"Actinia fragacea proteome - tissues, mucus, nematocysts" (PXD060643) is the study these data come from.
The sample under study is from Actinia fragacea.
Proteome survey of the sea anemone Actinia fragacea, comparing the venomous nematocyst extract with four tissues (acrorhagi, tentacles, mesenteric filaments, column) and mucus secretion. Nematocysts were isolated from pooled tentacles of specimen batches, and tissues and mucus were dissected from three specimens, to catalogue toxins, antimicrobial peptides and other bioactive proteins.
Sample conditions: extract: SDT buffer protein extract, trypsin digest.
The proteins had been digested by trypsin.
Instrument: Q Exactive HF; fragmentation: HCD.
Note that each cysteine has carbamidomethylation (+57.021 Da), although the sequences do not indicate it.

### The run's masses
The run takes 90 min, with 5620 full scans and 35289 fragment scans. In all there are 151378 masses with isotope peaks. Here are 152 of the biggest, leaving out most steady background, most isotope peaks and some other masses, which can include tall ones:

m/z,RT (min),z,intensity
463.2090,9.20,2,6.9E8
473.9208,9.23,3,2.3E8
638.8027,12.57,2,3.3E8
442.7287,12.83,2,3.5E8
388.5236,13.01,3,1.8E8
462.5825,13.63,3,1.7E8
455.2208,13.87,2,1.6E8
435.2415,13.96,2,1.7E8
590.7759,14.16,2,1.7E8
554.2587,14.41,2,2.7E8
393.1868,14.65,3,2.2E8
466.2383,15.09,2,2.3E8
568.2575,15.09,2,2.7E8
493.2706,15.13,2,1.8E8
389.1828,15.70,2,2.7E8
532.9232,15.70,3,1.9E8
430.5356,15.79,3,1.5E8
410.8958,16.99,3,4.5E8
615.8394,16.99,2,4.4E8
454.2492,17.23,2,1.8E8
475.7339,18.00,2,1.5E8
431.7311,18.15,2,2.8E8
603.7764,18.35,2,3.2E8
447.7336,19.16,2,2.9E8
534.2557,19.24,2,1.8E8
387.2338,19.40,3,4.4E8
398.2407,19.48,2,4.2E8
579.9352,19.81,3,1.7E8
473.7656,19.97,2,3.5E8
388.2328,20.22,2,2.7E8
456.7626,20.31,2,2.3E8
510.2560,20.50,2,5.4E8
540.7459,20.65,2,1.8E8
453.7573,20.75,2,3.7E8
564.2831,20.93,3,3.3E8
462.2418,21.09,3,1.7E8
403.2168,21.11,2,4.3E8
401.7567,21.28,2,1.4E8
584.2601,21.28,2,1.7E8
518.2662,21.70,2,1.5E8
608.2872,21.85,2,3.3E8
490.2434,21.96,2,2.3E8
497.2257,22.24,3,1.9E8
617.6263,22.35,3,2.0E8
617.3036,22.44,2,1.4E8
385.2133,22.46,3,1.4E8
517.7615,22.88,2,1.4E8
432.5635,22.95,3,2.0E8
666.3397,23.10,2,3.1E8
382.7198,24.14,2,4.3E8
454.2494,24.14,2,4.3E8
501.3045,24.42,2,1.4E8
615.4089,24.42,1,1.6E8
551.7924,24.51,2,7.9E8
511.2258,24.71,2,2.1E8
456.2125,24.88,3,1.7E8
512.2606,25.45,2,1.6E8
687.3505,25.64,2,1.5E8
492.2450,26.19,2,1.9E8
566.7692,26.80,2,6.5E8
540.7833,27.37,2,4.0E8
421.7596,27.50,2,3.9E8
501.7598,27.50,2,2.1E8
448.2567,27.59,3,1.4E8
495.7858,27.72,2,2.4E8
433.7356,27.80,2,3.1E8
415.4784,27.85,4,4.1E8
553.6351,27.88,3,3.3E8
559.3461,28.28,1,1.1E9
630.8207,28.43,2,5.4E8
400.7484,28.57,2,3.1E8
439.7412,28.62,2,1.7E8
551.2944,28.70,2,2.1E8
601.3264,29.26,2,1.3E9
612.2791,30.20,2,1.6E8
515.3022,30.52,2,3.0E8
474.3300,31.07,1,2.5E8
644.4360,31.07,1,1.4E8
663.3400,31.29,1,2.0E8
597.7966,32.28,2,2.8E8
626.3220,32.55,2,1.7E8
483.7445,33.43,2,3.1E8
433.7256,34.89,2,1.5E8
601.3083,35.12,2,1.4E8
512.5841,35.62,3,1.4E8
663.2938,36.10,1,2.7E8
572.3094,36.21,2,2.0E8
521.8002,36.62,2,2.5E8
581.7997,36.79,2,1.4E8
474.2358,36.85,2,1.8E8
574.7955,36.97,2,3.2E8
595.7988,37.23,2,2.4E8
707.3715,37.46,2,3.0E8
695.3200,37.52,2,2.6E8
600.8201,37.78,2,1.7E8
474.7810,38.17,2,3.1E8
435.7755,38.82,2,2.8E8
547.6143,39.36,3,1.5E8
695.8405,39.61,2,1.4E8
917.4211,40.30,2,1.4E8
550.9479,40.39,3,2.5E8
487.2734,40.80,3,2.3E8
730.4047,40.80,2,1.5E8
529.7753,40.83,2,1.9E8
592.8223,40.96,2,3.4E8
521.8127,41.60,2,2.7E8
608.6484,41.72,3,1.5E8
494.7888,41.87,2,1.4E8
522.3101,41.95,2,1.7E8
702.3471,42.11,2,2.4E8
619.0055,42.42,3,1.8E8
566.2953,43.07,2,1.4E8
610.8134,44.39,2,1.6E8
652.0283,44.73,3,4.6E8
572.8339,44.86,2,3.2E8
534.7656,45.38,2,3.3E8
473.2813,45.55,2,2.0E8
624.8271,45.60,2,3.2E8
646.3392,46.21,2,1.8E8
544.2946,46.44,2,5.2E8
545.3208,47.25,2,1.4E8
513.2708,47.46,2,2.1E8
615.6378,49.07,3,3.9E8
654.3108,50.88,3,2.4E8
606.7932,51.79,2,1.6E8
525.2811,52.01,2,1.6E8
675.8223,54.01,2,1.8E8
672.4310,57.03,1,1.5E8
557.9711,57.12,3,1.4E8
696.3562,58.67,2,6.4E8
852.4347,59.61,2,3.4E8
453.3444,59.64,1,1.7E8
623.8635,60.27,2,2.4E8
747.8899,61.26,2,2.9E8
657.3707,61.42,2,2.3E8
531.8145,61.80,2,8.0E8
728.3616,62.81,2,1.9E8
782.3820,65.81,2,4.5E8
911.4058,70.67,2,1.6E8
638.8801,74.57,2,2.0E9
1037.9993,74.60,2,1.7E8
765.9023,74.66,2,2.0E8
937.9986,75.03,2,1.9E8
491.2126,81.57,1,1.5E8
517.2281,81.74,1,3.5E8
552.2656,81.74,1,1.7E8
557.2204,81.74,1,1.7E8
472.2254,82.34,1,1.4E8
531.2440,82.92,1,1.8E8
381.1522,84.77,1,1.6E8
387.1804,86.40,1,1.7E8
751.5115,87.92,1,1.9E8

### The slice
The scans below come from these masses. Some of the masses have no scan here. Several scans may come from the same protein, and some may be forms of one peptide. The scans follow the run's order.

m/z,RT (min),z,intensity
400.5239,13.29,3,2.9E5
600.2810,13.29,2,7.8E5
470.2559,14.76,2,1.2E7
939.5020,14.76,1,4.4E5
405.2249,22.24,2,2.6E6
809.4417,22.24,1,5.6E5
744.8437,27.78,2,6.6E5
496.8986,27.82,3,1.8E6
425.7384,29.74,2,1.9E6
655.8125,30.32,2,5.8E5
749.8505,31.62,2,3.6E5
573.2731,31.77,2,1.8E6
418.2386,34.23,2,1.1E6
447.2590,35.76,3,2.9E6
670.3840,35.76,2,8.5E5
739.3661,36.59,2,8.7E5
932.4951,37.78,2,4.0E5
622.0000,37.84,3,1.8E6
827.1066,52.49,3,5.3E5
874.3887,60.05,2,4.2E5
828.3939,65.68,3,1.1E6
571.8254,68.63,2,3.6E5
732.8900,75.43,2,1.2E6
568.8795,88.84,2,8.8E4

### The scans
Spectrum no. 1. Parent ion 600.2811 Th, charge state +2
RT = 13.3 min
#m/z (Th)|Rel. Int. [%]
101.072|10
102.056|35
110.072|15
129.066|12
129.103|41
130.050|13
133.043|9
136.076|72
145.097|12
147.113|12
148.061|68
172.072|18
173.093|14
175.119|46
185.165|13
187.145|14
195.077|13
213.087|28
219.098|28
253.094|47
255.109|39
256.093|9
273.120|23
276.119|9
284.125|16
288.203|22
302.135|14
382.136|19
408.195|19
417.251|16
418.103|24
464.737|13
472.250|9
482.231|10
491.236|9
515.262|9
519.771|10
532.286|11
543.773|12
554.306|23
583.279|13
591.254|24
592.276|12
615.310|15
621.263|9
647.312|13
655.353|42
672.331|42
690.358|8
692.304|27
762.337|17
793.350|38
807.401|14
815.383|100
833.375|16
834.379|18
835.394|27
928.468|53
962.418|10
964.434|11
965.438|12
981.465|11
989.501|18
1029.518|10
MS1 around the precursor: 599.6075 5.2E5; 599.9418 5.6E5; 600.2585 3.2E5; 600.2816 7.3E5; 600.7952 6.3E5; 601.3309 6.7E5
Putative peptide: DHEKELTAGAE (firm, 99%)
Source protein: 60S ribosomal protein L3-like (LOC116289539, A0A6P8HIE7, Actinia tenebrosa)
Assignments:
y_1 148.061
y_2 219.098
y_3 276.119
b_2 253.094
b_3 382.136
b_9 981.465
b_9++ 491.236
y_1-H2O 130.050
b_5-H2O 621.263
b_7-H2O 835.394
b_9-NH3 964.434
b_9-H2O++ 482.231
imm(E) 102.056
imm(H) 110.072
b_9-NH3 isotope 965.438
Probable second peptide in the scan: NGTICTHELR [z=2] - b_2 172.072, y_1 175.119, b_3 273.120, y_2 288.203, y_4 554.306, y_5 655.353, y_6 815.383, y_7 928.468, y_8 1029.518

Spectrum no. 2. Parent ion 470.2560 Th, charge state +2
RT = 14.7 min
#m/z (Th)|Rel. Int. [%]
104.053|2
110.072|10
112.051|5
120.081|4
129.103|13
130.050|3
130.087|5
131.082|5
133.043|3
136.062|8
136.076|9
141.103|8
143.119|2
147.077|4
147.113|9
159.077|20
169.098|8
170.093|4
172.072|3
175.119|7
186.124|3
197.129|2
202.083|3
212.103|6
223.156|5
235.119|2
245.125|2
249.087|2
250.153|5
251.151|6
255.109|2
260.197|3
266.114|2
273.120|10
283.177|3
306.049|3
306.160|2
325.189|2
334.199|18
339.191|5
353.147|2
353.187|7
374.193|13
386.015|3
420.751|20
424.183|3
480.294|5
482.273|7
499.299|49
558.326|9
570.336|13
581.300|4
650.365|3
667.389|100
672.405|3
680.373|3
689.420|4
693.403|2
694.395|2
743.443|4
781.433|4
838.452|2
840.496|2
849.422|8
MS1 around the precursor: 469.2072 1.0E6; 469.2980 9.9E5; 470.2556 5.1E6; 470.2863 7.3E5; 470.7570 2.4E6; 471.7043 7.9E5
Putative peptide: TGNPAPNIR (firm, 99%)
Source protein: DMBT1-like protein isoform X1 (LOC116306172, A0A6P8IXF9, Actinia tenebrosa)
Assignments:
y_1 175.119
y_4 499.299
y_4++ 250.153
y_5 570.336
y_6 667.389
y_6++ 334.199
y_7 781.433
y_8 838.452
b_2 159.077
b_3 273.120
y_4-NH3 482.273
y_6-NH3 650.365
b_3-H2O 255.109
b_4-NH3 353.147
b_5-NH3 424.183
a_2 131.082
a_3 245.125
int. PA-CO 141.103
int. PA 169.098
int. GN 172.072
int. NP 212.103
int. PNI 325.189

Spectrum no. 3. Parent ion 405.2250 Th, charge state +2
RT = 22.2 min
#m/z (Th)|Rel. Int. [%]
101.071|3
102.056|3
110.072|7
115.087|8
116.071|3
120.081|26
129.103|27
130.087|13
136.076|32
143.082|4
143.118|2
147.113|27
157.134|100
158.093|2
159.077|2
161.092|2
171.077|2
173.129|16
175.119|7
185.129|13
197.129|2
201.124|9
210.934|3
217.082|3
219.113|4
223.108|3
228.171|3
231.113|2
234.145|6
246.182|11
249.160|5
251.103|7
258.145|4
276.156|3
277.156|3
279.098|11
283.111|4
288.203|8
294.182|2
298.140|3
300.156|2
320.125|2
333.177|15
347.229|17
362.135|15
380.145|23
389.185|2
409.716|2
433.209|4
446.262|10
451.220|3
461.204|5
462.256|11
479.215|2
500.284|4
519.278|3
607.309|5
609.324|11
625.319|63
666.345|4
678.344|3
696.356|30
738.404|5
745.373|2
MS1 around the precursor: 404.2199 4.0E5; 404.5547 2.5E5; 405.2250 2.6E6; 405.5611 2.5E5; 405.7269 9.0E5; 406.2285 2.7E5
Putative peptide: ISYLGEK (firm, 99%)
Source protein: Dihydrolipoyllysine-residue succinyltransferase component of 2-oxoglutarate dehydrogenase complex, mitochondrial (LOC116303830, A0A6P8ISU4, Actinia tenebrosa)
Assignments:
y_1 147.113
y_2 276.156
y_3 333.177
y_4 446.262
y_5 609.324
y_6 696.356
b_2 201.124
y_1-H2O 129.103
y_1-NH3 130.087
y_2-H2O 258.145
y_6-H2O 678.344
a_2 173.129
int. LGE 300.156
imm(E) 102.056
imm(Y) 136.076

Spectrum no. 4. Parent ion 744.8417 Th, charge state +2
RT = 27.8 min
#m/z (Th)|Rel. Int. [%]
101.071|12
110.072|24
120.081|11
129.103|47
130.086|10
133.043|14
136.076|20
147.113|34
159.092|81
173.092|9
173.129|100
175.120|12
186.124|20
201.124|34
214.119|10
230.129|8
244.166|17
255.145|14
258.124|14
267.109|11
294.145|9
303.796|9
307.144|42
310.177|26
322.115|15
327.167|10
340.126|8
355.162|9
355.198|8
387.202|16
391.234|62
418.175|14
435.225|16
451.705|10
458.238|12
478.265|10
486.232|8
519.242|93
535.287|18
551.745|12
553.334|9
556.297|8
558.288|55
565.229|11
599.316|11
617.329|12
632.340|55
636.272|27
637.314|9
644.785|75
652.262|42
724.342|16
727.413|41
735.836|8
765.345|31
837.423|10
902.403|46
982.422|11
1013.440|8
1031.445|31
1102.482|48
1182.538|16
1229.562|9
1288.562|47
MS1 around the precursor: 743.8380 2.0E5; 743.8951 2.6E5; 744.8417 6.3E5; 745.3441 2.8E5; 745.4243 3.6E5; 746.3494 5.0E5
Putative peptide: TVWAEHLSEECK (firm, 99%)
Source protein: 60S ribosomal protein L3-like (LOC116289539, A0A6P8HIE7, Actinia tenebrosa)
Assignments:
y_1 147.113
y_2 307.144
y_4 565.229
y_5 652.262
y_6 765.345
y_7 902.403
y_7++ 451.705
y_8 1031.445
y_9 1102.482
y_9++ 551.745
y_10 1288.562
y_10++ 644.785
b_2 201.124
b_3 387.202
b_4 458.238
b_6 724.342
b_7 837.423
b_10 1182.538
y_1-H2O 129.103
y_1-NH3 130.086
y_3-H2O 418.175
y_8-H2O 1013.440
y_10-NH3++ 636.272
a_2 173.129
p-H2O++ 735.836
int. WA-CO 230.129
int. WA 258.124
int. EH 267.109
int. VWAE 486.232
imm(H) 110.072
imm(C(cam)) 133.043
imm(W) 159.092

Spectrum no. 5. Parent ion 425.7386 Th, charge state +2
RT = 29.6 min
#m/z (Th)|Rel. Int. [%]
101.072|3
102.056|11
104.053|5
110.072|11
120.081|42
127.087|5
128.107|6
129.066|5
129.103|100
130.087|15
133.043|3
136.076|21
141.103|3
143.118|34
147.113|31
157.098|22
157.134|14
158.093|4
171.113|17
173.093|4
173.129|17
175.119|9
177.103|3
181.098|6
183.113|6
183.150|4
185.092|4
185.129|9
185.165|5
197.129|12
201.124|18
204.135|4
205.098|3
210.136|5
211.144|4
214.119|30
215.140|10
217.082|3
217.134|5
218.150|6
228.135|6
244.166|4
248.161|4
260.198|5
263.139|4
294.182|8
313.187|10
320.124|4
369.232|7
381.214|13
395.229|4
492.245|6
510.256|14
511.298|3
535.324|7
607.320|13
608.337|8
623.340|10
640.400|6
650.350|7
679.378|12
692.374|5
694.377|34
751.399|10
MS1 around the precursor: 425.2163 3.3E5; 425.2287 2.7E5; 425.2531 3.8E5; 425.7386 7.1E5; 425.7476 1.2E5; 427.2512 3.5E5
Putative peptide: VTDFGLAK (good, 85%)
Source protein: Uncharacterized protein LOC116292502 (LOC116292502, A0A6P8HH17, Actinia tenebrosa)
Assignments:
y_1 147.113
y_2 218.150
y_5 535.324
y_6 650.350
y_7 751.399
b_2 201.124
y_1-H2O 129.103
y_1-NH3 130.087
b_2-H2O 183.113
a_2 173.129
int. DFG 320.124
imm(F) 120.081

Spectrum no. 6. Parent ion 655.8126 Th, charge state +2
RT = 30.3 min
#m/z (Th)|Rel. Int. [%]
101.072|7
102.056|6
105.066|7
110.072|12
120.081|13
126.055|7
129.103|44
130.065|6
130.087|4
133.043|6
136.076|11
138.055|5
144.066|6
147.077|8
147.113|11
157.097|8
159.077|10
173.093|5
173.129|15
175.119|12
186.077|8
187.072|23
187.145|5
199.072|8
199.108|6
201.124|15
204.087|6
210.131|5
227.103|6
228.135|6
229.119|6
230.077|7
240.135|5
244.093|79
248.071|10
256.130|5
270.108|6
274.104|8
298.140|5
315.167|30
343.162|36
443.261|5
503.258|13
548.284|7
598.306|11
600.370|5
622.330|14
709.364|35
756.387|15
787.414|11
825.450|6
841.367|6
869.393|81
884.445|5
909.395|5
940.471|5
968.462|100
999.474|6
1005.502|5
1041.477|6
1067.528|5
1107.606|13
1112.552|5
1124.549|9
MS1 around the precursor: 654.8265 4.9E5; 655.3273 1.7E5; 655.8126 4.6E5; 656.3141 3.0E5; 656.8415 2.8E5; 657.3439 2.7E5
Putative peptide: DAGVVCSGYQVR (firm, 99%)
Source protein: LOW QUALITY PROTEIN: scavenger receptor cysteine-rich domain superfamily protein-like (LOC116287676, A0A6P8H440, Actinia tenebrosa)
Assignments:
y_1 175.119
y_5 622.330
y_6 709.364
y_7 869.393
y_8 968.462
y_9 1067.528
y_10 1124.549
b_2 187.072
b_3 244.093
b_4 343.162
y_4-NH3 548.284
a_2 159.077
a_4 315.167
int. GV-CO 129.103
int. GV 157.097
int. QV 228.135
int. CS 248.071
imm(Q) 101.072
imm(C(cam)) 133.043
imm(Y) 136.076

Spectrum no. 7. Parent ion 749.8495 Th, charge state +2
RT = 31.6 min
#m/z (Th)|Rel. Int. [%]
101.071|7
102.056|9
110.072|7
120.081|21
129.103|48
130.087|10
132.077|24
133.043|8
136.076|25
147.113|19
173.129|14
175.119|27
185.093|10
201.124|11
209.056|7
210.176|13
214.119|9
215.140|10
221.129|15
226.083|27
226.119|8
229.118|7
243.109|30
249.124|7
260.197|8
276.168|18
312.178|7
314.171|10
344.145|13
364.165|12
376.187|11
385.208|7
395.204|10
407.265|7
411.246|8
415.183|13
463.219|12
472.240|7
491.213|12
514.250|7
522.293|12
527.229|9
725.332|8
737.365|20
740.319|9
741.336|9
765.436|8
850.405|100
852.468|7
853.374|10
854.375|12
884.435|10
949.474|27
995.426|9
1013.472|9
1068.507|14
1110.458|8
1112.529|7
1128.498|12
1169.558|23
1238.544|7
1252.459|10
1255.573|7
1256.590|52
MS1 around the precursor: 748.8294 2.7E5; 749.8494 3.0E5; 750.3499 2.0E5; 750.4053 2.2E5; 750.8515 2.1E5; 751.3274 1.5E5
Putative peptide: NQSGYVPSNYVDR (firm, 99%)
Source protein: Cytoplasmic protein NCK2-like (LOC116289953, A0A6P8H8M0, Actinia tenebrosa)
Assignments:
y_1 175.119
y_7 850.405
y_8 949.474
y_9 1112.529
y_10 1169.558
y_11 1256.590
b_2 243.109
b_2-NH3 226.083
p-NH3++ 741.336
imm(Q) 101.071
imm(Y) 136.076

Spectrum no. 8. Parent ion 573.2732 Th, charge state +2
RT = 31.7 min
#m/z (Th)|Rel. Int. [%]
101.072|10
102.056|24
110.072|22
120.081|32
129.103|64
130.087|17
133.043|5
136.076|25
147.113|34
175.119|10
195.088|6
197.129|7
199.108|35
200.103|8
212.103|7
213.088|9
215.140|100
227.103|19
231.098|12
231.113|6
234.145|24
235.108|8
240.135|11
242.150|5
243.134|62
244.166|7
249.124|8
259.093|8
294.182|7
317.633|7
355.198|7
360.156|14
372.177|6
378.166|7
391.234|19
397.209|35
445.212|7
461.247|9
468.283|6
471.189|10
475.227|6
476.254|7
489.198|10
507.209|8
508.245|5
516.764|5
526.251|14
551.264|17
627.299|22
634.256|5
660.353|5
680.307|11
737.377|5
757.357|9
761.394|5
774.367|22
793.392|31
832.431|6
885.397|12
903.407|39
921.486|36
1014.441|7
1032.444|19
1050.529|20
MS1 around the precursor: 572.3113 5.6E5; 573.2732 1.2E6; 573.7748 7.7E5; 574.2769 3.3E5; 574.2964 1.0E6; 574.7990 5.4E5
Putative peptide: LEEFTEYSK (firm, 99%)
Source protein: Eukaryotic translation initiation factor 3 subunit J (LOC116301515, A0A6P8IIF1, Actinia tenebrosa)
Assignments:
y_1 147.113
y_2 234.145
y_3 397.209
y_4 526.251
y_5 627.299
y_6 774.367
y_7 903.407
y_8 1032.444
b_2 243.134
b_3 372.177
y_1-H2O 129.103
y_1-NH3 130.087
y_4-H2O 508.245
y_7-H2O 885.397
y_8-H2O 1014.441
a_2 215.140
int. TE-H2O 213.088
int. TE 231.098
int. FT-H2O 231.113
int. FT 249.124
int. EE 259.093
int. EFT-H2O 360.156
int. EFT 378.166
int. EEFT 507.209
imm(E) 102.056
imm(F) 120.081
imm(Y) 136.076

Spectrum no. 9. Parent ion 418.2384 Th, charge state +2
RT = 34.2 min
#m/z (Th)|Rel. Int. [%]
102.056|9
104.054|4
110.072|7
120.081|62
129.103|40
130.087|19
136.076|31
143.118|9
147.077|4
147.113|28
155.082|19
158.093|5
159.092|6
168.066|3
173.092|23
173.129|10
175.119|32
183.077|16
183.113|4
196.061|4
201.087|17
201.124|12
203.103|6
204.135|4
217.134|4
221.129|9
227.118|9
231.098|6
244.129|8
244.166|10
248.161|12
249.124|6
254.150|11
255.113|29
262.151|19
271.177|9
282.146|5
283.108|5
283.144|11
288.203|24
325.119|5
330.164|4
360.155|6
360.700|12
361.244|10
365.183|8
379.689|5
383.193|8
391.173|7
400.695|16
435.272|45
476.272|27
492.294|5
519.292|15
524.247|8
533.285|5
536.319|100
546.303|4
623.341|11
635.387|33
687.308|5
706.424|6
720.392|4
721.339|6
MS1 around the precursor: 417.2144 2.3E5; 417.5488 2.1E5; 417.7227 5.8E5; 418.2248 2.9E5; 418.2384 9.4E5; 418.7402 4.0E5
Putative peptide: EAVTFLR (firm, 99%)
Source protein: Dihydrolipoyllysine-residue succinyltransferase component of 2-oxoglutarate dehydrogenase complex, mitochondrial (LOC116303830, A0A6P8ISU4, Actinia tenebrosa)
Assignments:
y_1 175.119
y_2 288.203
y_3 435.272
y_4 536.319
y_5 635.387
y_6 706.424
b_2 201.087
y_1-NH3 158.093
y_2-NH3 271.177
y_4-NH3 519.292
b_2-H2O 183.077
b_3-H2O 282.146
b_4-H2O 383.193
a_1 102.056
a_2 173.092
int. VT-CO 173.129
int. VT-H2O 183.113
int. VT 201.124
int. TF-CO 221.129
int. TF 249.124
imm(F) 120.081

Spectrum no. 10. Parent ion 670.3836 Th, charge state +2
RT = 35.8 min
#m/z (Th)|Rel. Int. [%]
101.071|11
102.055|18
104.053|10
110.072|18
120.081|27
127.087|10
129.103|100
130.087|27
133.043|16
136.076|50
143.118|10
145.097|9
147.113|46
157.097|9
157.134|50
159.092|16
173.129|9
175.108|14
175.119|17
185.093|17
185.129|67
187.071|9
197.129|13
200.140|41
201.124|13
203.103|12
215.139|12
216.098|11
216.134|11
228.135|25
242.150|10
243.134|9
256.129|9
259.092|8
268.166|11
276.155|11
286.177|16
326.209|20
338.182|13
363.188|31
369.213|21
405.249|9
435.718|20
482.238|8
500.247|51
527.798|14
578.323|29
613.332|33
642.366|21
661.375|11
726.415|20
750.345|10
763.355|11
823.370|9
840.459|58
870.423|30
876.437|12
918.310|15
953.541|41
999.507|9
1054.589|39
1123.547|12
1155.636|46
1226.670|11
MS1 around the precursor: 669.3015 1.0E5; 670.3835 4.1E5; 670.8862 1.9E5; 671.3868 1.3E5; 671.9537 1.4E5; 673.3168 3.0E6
Putative peptide: LATTLNLLHSEK (firm, 99%)
Source protein: Eukaryotic translation initiation factor 3 subunit J (LOC116301515, A0A6P8IIF1, Actinia tenebrosa)
Assignments:
y_1 147.113
y_2 276.155
y_3 363.188
y_4 500.247
y_5 613.332
y_6 726.415
y_7 840.459
y_8 953.541
y_9 1054.589
y_9++ 527.798
y_10 1155.636
y_10++ 578.323
y_11 1226.670
b_2 185.129
b_3 286.177
y_1-H2O 129.103
y_1-NH3 130.087
y_4-H2O 482.238
b_3-H2O 268.166
b_4-H2O 369.213
a_2 157.134
p-H2O++ 661.375
int. TT-CO 175.108
int. TT-H2O 185.093
int. TL-H2O 197.129
int. LN-CO 200.140
int. TT 203.103
int. TL 215.139
int. LN 228.135
int. LHS 338.182
imm(E) 102.055
imm(H) 110.072

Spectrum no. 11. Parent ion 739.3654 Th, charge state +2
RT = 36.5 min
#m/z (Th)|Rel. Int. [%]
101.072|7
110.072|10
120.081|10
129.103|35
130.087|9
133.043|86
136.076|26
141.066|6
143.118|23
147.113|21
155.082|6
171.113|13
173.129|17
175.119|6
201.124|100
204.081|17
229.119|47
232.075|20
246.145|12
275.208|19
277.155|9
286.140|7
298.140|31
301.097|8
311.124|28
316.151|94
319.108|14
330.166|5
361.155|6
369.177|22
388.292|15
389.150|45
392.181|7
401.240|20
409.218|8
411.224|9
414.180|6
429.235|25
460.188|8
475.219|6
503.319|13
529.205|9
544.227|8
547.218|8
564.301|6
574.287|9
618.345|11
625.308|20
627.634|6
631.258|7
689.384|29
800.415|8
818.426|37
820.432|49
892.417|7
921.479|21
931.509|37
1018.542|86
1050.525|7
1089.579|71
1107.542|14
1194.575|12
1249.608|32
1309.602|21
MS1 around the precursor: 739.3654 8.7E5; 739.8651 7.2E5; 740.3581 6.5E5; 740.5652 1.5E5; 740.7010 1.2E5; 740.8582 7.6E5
Putative peptide: unassigned

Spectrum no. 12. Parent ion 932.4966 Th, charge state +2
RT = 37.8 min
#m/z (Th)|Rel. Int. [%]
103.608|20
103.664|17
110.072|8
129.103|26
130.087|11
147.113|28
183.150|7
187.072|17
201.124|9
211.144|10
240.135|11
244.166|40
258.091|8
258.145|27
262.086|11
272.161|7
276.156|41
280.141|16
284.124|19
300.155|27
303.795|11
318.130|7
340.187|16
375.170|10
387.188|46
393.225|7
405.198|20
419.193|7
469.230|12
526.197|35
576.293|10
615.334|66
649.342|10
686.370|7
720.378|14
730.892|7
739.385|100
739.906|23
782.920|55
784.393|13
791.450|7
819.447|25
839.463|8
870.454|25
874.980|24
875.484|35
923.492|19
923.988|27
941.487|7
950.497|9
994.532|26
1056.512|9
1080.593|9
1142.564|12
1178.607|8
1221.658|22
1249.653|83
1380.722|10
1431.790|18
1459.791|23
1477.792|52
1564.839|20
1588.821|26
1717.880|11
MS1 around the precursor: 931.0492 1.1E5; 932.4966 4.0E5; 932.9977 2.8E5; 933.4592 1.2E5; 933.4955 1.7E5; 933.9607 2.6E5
Putative peptide: DAISPGSRPLPSAPIEEK (firm, 99%)
Source protein: non-specific serine/threonine protein kinase (LOC116290823, A0A6P8HDN0, Actinia tenebrosa)
Assignments:
y_1 147.113
y_2 276.156
y_3 405.198
y_5 615.334
y_6 686.370
y_8 870.454
y_10 1080.593
y_14 1477.792
y_15 1564.839
y_15++ 782.920
y_16++ 839.463
y_17++ 874.980
b_2 187.072
b_3 300.155
b_4 387.188
b_8 784.393
b_10 994.532
b_12 1178.607
b_13 1249.653
b_15 1459.791
b_16 1588.821
b_17 1717.880
y_1-H2O 129.103
y_1-NH3 130.087
y_2-H2O 258.145
y_14-NH3++ 730.892
a_3 272.161
a_13 1221.658
a_15 1431.790
p-H2O++ 923.492
p-NH3++ 923.988
int. PL-CO 183.150
int. IS 201.124
int. PL 211.144
int. PIE 340.187
int. PIEE 469.230
y_17++ isotope 875.484

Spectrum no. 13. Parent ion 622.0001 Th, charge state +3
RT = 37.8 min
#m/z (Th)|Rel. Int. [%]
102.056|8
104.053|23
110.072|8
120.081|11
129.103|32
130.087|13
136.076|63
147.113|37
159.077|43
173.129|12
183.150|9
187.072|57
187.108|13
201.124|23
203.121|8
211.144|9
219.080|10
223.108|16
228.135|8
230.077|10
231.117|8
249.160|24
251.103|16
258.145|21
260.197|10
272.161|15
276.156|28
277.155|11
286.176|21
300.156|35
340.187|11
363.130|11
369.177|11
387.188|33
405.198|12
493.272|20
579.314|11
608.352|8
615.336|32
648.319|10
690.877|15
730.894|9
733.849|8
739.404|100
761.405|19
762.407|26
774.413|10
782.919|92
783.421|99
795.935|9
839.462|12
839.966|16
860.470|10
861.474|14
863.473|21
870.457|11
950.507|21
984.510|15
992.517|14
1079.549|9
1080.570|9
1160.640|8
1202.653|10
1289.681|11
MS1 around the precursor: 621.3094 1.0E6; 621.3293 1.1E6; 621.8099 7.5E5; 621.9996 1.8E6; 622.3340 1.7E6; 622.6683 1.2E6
The same neutral mass as scan 12, in a different charge state and at about the same time. The peaks in common include scan 12's b_4, y_1, y_2, y_3, y_5, y_8, y_15++ and y_16++.
Putative peptide: DAISPGSRPLPSAPIEEK (firm, 98%)
Source protein: non-specific serine/threonine protein kinase (LOC116290823, A0A6P8HDN0, Actinia tenebrosa)
Assignments:
y_1 147.113
y_2 276.156
y_3 405.198
y_5 615.336
y_8 870.457
y_13++ 690.877
y_14++ 739.404
y_15++ 782.919
y_16++ 839.462
b_2 187.072
b_3 300.156
b_4 387.188
y_1-H2O 129.103
y_1-NH3 130.087
y_2-H2O 258.145
y_14-NH3++ 730.894
y_15-NH3++ 774.413
b_4-H2O 369.177
a_2 159.077
a_3 272.161
int. IS-CO 173.129
int. PL-CO 183.150
int. IS 201.124
int. PL 211.144
int. PIE 340.187
int. PGSRPL 608.352
imm(E) 102.056
y_15++ isotope 783.421
y_16++ isotope 839.966

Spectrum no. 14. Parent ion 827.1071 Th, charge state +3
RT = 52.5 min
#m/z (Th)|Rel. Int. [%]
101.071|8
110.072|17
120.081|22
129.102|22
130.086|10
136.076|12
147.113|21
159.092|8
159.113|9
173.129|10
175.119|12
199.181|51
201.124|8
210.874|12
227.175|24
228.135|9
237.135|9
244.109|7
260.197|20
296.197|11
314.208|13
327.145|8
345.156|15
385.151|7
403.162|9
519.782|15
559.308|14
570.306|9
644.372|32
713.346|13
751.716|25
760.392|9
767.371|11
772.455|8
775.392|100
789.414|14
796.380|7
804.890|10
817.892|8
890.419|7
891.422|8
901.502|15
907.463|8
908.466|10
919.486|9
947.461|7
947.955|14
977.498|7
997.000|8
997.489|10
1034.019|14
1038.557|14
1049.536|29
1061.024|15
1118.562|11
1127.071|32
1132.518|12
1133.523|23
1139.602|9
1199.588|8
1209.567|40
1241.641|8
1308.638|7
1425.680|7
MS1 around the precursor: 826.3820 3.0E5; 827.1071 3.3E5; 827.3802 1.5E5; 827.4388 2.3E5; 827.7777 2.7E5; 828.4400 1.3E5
Putative peptide: IISVNDKNLEDVTHEDAVQVLK (firm, 99%)
Source protein: Disks large homolog 1-like isoform X1 (LOC116289964, A0A6P8HAY6, Actinia tenebrosa)
Assignments:
y_1 147.113
y_2 260.197
y_7 772.455
y_8 901.502
y_9 1038.557
y_9++ 519.782
y_10 1139.602
y_10++ 570.306
y_16++ 919.486
y_18++ 1034.019
y_20++ 1127.071
y_20+++ 751.716
b_2 227.175
b_3 314.208
b_11 1241.641
b_17++ 947.461
b_18++ 997.000
b_19++ 1061.024
y_1-H2O 129.102
y_1-NH3 130.086
y_14-H2O++ 789.414
y_20-NH3++ 1118.562
b_3-H2O 296.197
a_2 199.181
imm(Q) 101.071
imm(H) 110.072
b_17++ isotope 947.955

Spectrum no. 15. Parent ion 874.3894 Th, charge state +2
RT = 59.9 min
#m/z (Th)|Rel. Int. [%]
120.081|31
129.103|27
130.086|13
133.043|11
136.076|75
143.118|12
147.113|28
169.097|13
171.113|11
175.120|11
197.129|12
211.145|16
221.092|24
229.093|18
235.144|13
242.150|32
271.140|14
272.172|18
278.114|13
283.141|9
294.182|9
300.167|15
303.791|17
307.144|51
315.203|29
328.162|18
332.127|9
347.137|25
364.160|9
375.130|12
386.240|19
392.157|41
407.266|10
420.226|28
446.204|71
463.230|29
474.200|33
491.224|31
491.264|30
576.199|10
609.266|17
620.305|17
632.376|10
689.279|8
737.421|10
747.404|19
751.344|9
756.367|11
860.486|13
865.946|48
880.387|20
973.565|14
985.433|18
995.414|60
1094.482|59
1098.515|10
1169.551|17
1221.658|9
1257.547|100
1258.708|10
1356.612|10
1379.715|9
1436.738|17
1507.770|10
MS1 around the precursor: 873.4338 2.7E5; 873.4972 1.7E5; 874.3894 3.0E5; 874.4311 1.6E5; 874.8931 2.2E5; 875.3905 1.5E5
Putative peptide: YGGNVYVDEMEALCK (firm, 99%)
Source protein: Serine hydroxymethyltransferase (LOC116294984, A0A6P8HQA2, Actinia tenebrosa)
Assignments:
y_1 147.113
y_2 307.144
y_3 420.226
y_4 491.264
y_5 620.305
y_6 751.344
y_7 880.387
y_8 995.414
y_9 1094.482
y_10 1257.547
y_11 1356.612
b_2 221.092
b_3 278.114
b_4 392.157
b_5 491.224
y_1-H2O 129.103
y_1-NH3 130.086
b_4-NH3 375.130
b_5-NH3 474.200
a_4 364.160
a_5 463.230
int. GGN 229.093
int. GNV 271.140
int. GGNV 328.162
int. MEA 332.127
imm(C(cam)) 133.043
imm(Y) 136.076

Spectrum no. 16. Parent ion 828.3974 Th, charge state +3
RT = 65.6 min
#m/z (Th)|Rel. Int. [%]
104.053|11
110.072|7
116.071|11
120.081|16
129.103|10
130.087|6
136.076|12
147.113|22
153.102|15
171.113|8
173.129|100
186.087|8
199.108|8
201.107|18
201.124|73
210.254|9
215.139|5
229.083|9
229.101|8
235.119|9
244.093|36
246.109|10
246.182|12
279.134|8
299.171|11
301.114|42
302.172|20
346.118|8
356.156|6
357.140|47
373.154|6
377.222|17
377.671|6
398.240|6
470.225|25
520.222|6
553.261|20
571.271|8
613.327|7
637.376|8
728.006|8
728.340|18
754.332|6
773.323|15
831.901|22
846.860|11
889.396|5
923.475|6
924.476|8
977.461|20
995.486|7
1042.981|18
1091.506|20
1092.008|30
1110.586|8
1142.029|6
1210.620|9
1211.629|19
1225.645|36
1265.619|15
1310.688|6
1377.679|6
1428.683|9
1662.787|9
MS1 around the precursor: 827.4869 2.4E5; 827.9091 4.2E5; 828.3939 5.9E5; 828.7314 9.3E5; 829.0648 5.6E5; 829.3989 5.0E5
Putative peptide: SITPM(ox)GAFPHYGNVNEDFIMVK (firm, 99%)
Source protein: 60S ribosomal protein L3-like (LOC116289539, A0A6P8HIE7, Actinia tenebrosa)
Assignments:
y_1 147.113
y_2 246.182
y_3 377.222
y_5 637.376
y_8 995.486
y_11 1265.619
y_12 1428.683
y_14 1662.787
y_14++ 831.901
y_18++ 1042.981
y_19++ 1091.506
y_19+++ 728.006
y_20++ 1142.029
b_2 201.124
b_3 302.172
y_1-H2O 129.103
y_1-NH3 130.087
a_2 173.129
int. TP-CO 171.113
int. TP 199.108
int. IT 215.139
int. PH 235.119
int. NE 244.093
int. PM(ox)GA 373.154
int. PM(ox)GAF 520.222
imm(M) 104.053
imm(H) 110.072
imm(F) 120.081
imm(Y) 136.076
y_19+++ isotope 728.340
y_19++ isotope 1092.008

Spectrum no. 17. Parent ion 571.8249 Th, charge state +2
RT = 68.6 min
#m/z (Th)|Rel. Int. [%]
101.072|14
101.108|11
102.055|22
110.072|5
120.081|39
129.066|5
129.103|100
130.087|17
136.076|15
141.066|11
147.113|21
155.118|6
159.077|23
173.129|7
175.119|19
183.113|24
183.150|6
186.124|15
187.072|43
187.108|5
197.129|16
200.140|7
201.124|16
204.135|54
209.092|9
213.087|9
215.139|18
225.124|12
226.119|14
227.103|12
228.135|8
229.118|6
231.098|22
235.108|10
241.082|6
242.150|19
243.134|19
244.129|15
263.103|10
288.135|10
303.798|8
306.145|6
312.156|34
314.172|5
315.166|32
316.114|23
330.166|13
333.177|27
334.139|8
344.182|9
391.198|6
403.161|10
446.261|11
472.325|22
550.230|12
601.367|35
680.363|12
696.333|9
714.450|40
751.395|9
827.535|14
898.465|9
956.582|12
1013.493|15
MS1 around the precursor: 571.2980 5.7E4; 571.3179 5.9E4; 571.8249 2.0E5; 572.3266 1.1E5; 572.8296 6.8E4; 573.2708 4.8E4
Putative peptide: GEELLEAILR (firm, 99%)
Source protein: Uncharacterized protein LOC116292502 (LOC116292502, A0A6P8HH17, Actinia tenebrosa)
Assignments:
y_1 175.119
y_4 472.325
y_5 601.367
y_6 714.450
y_7 827.535
y_8 956.582
b_2 187.072
b_3 316.114
a_2 159.077
int. LEA 314.172
imm(E) 102.055

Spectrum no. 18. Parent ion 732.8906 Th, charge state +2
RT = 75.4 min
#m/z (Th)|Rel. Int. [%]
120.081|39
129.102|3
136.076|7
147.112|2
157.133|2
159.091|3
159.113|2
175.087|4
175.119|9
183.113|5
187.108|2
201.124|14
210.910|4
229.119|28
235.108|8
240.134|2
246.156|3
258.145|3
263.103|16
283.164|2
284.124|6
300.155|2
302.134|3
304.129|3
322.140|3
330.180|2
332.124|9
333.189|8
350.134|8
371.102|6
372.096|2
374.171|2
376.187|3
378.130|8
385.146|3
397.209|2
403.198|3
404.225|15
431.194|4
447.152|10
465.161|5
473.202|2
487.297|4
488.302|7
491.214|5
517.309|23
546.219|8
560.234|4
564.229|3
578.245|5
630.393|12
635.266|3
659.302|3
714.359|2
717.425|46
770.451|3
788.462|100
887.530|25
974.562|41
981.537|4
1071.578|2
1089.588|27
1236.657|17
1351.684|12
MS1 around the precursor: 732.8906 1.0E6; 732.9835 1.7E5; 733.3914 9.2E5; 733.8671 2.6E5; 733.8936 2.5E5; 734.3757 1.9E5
Putative peptide: IDFDSVASIIASAR (firm, 99%)
Source protein: Eukaryotic translation initiation factor 3 subunit K (LOC116288081, A0A6P8HDM7, Actinia tenebrosa)
Assignments:
y_1 175.119
y_2 246.156
y_3 333.189
y_4 404.225
y_5 517.309
y_6 630.393
y_7 717.425
y_8 788.462
y_9 887.530
y_10 974.562
y_11 1089.588
y_12 1236.657
y_13 1351.684
b_2 229.119
b_3 376.187
b_4 491.214
b_5 578.245
y_8-H2O 770.451
y_11-H2O 1071.578
b_4-H2O 473.202
b_5-H2O 560.234
b_6-H2O 659.302
a_2 201.124
int. SV-CO 159.113
int. SV 187.108
int. DF-CO 235.108
int. SVA-H2O 240.134
int. SVA 258.145
int. DF 263.103
int. DSV-H2O 284.124
int. DSV 302.134
int. FDS-H2O 332.124
int. FDS 350.134
int. DFD 378.130
int. DFDS 465.161
imm(F) 120.081

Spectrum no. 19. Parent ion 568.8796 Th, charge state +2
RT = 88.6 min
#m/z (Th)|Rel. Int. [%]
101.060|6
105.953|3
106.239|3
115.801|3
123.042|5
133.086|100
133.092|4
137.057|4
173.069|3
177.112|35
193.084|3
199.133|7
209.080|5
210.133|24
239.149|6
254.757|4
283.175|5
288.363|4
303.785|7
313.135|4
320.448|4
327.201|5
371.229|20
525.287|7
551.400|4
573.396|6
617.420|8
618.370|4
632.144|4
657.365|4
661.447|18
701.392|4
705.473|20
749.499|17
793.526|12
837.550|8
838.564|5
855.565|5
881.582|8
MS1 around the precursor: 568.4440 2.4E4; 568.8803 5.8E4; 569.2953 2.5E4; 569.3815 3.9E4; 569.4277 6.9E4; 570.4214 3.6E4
Putative peptide: no reliable match

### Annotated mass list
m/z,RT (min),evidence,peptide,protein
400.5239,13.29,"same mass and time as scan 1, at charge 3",DHEKELTAGAE,60S ribosomal protein L3-like (A0A6P8HIE7)
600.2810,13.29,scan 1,DHEKELTAGAE,60S ribosomal protein L3-like (A0A6P8HIE7)
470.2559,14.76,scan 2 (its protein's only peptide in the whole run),TGNPAPNIR,DMBT1-like protein isoform X1 (A0A6P8IXF9) (rests on one peptide)
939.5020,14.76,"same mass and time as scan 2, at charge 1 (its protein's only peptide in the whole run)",TGNPAPNIR,DMBT1-like protein isoform X1 (A0A6P8IXF9) (rests on one peptide)
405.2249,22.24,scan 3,ISYLGEK,"Dihydrolipoyllysine-residue succinyltransferase component of 2-oxoglutarate dehydrogenase complex, mitochondrial (A0A6P8ISU4)"
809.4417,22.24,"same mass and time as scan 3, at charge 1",ISYLGEK,"Dihydrolipoyllysine-residue succinyltransferase component of 2-oxoglutarate dehydrogenase complex, mitochondrial (A0A6P8ISU4)"
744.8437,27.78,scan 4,TVWAEHLSEECK,60S ribosomal protein L3-like (A0A6P8HIE7)
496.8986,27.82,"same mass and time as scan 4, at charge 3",TVWAEHLSEECK,60S ribosomal protein L3-like (A0A6P8HIE7)
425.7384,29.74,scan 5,VTDFGLAK,Uncharacterized protein LOC116292502 (A0A6P8HH17)
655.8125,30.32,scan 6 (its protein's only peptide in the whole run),DAGVVCSGYQVR,LOW QUALITY PROTEIN: scavenger receptor cysteine-rich domain superfamily protein-like (A0A6P8H440) (rests on one peptide)
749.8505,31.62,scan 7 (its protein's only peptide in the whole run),NQSGYVPSNYVDR,Cytoplasmic protein NCK2-like (A0A6P8H8M0) (rests on one peptide)
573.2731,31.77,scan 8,LEEFTEYSK,Eukaryotic translation initiation factor 3 subunit J (A0A6P8IIF1)
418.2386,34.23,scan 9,EAVTFLR,"Dihydrolipoyllysine-residue succinyltransferase component of 2-oxoglutarate dehydrogenase complex, mitochondrial (A0A6P8ISU4)"
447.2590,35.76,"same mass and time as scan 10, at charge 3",LATTLNLLHSEK,Eukaryotic translation initiation factor 3 subunit J (A0A6P8IIF1)
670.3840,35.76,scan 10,LATTLNLLHSEK,Eukaryotic translation initiation factor 3 subunit J (A0A6P8IIF1)
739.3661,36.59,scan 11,unknown,-
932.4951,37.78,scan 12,DAISPGSRPLPSAPIEEK,non-specific serine/threonine protein kinase (A0A6P8HDN0)
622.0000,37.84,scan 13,DAISPGSRPLPSAPIEEK,non-specific serine/threonine protein kinase (A0A6P8HDN0)
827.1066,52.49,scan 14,IISVNDKNLEDVTHEDAVQVLK,Disks large homolog 1-like isoform X1 (A0A6P8HAY6)
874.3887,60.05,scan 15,YGGNVYVDEMEALCK,Serine hydroxymethyltransferase (A0A6P8HQA2)
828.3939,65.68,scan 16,SITPM(ox)GAFPHYGNVNEDFIMVK,60S ribosomal protein L3-like (A0A6P8HIE7)
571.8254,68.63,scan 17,GEELLEAILR,Uncharacterized protein LOC116292502 (A0A6P8HH17)
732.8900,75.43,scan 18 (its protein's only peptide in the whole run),IDFDSVASIIASAR,Eukaryotic translation initiation factor 3 subunit K (A0A6P8HDM7) (rests on one peptide)
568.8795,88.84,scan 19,unknown,-

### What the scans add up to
- Scans 1, 4 and 16: 3 peptides of 60S ribosomal protein L3-like (LOC116289539, A0A6P8HIE7, Actinia tenebrosa). These scans cover residues 104-115, 314-335 and 396-406 of its 406 residues.
- Scans 3 and 9: 2 peptides of Dihydrolipoyllysine-residue succinyltransferase component of 2-oxoglutarate dehydrogenase complex, mitochondrial (LOC116303830, A0A6P8ISU4, Actinia tenebrosa). These scans cover residues 372-378 and 456-462 of its 478 residues.
- Scans 5 and 17: 2 peptides of Uncharacterized protein LOC116292502 (LOC116292502, A0A6P8HH17, Actinia tenebrosa). These scans cover residues 13-20 and 493-502 of its 507 residues.
- Scans 8 and 10: 2 peptides of Eukaryotic translation initiation factor 3 subunit J (LOC116301515, A0A6P8IIF1, Actinia tenebrosa). These scans cover residues 155-163 and 201-212 of its 257 residues.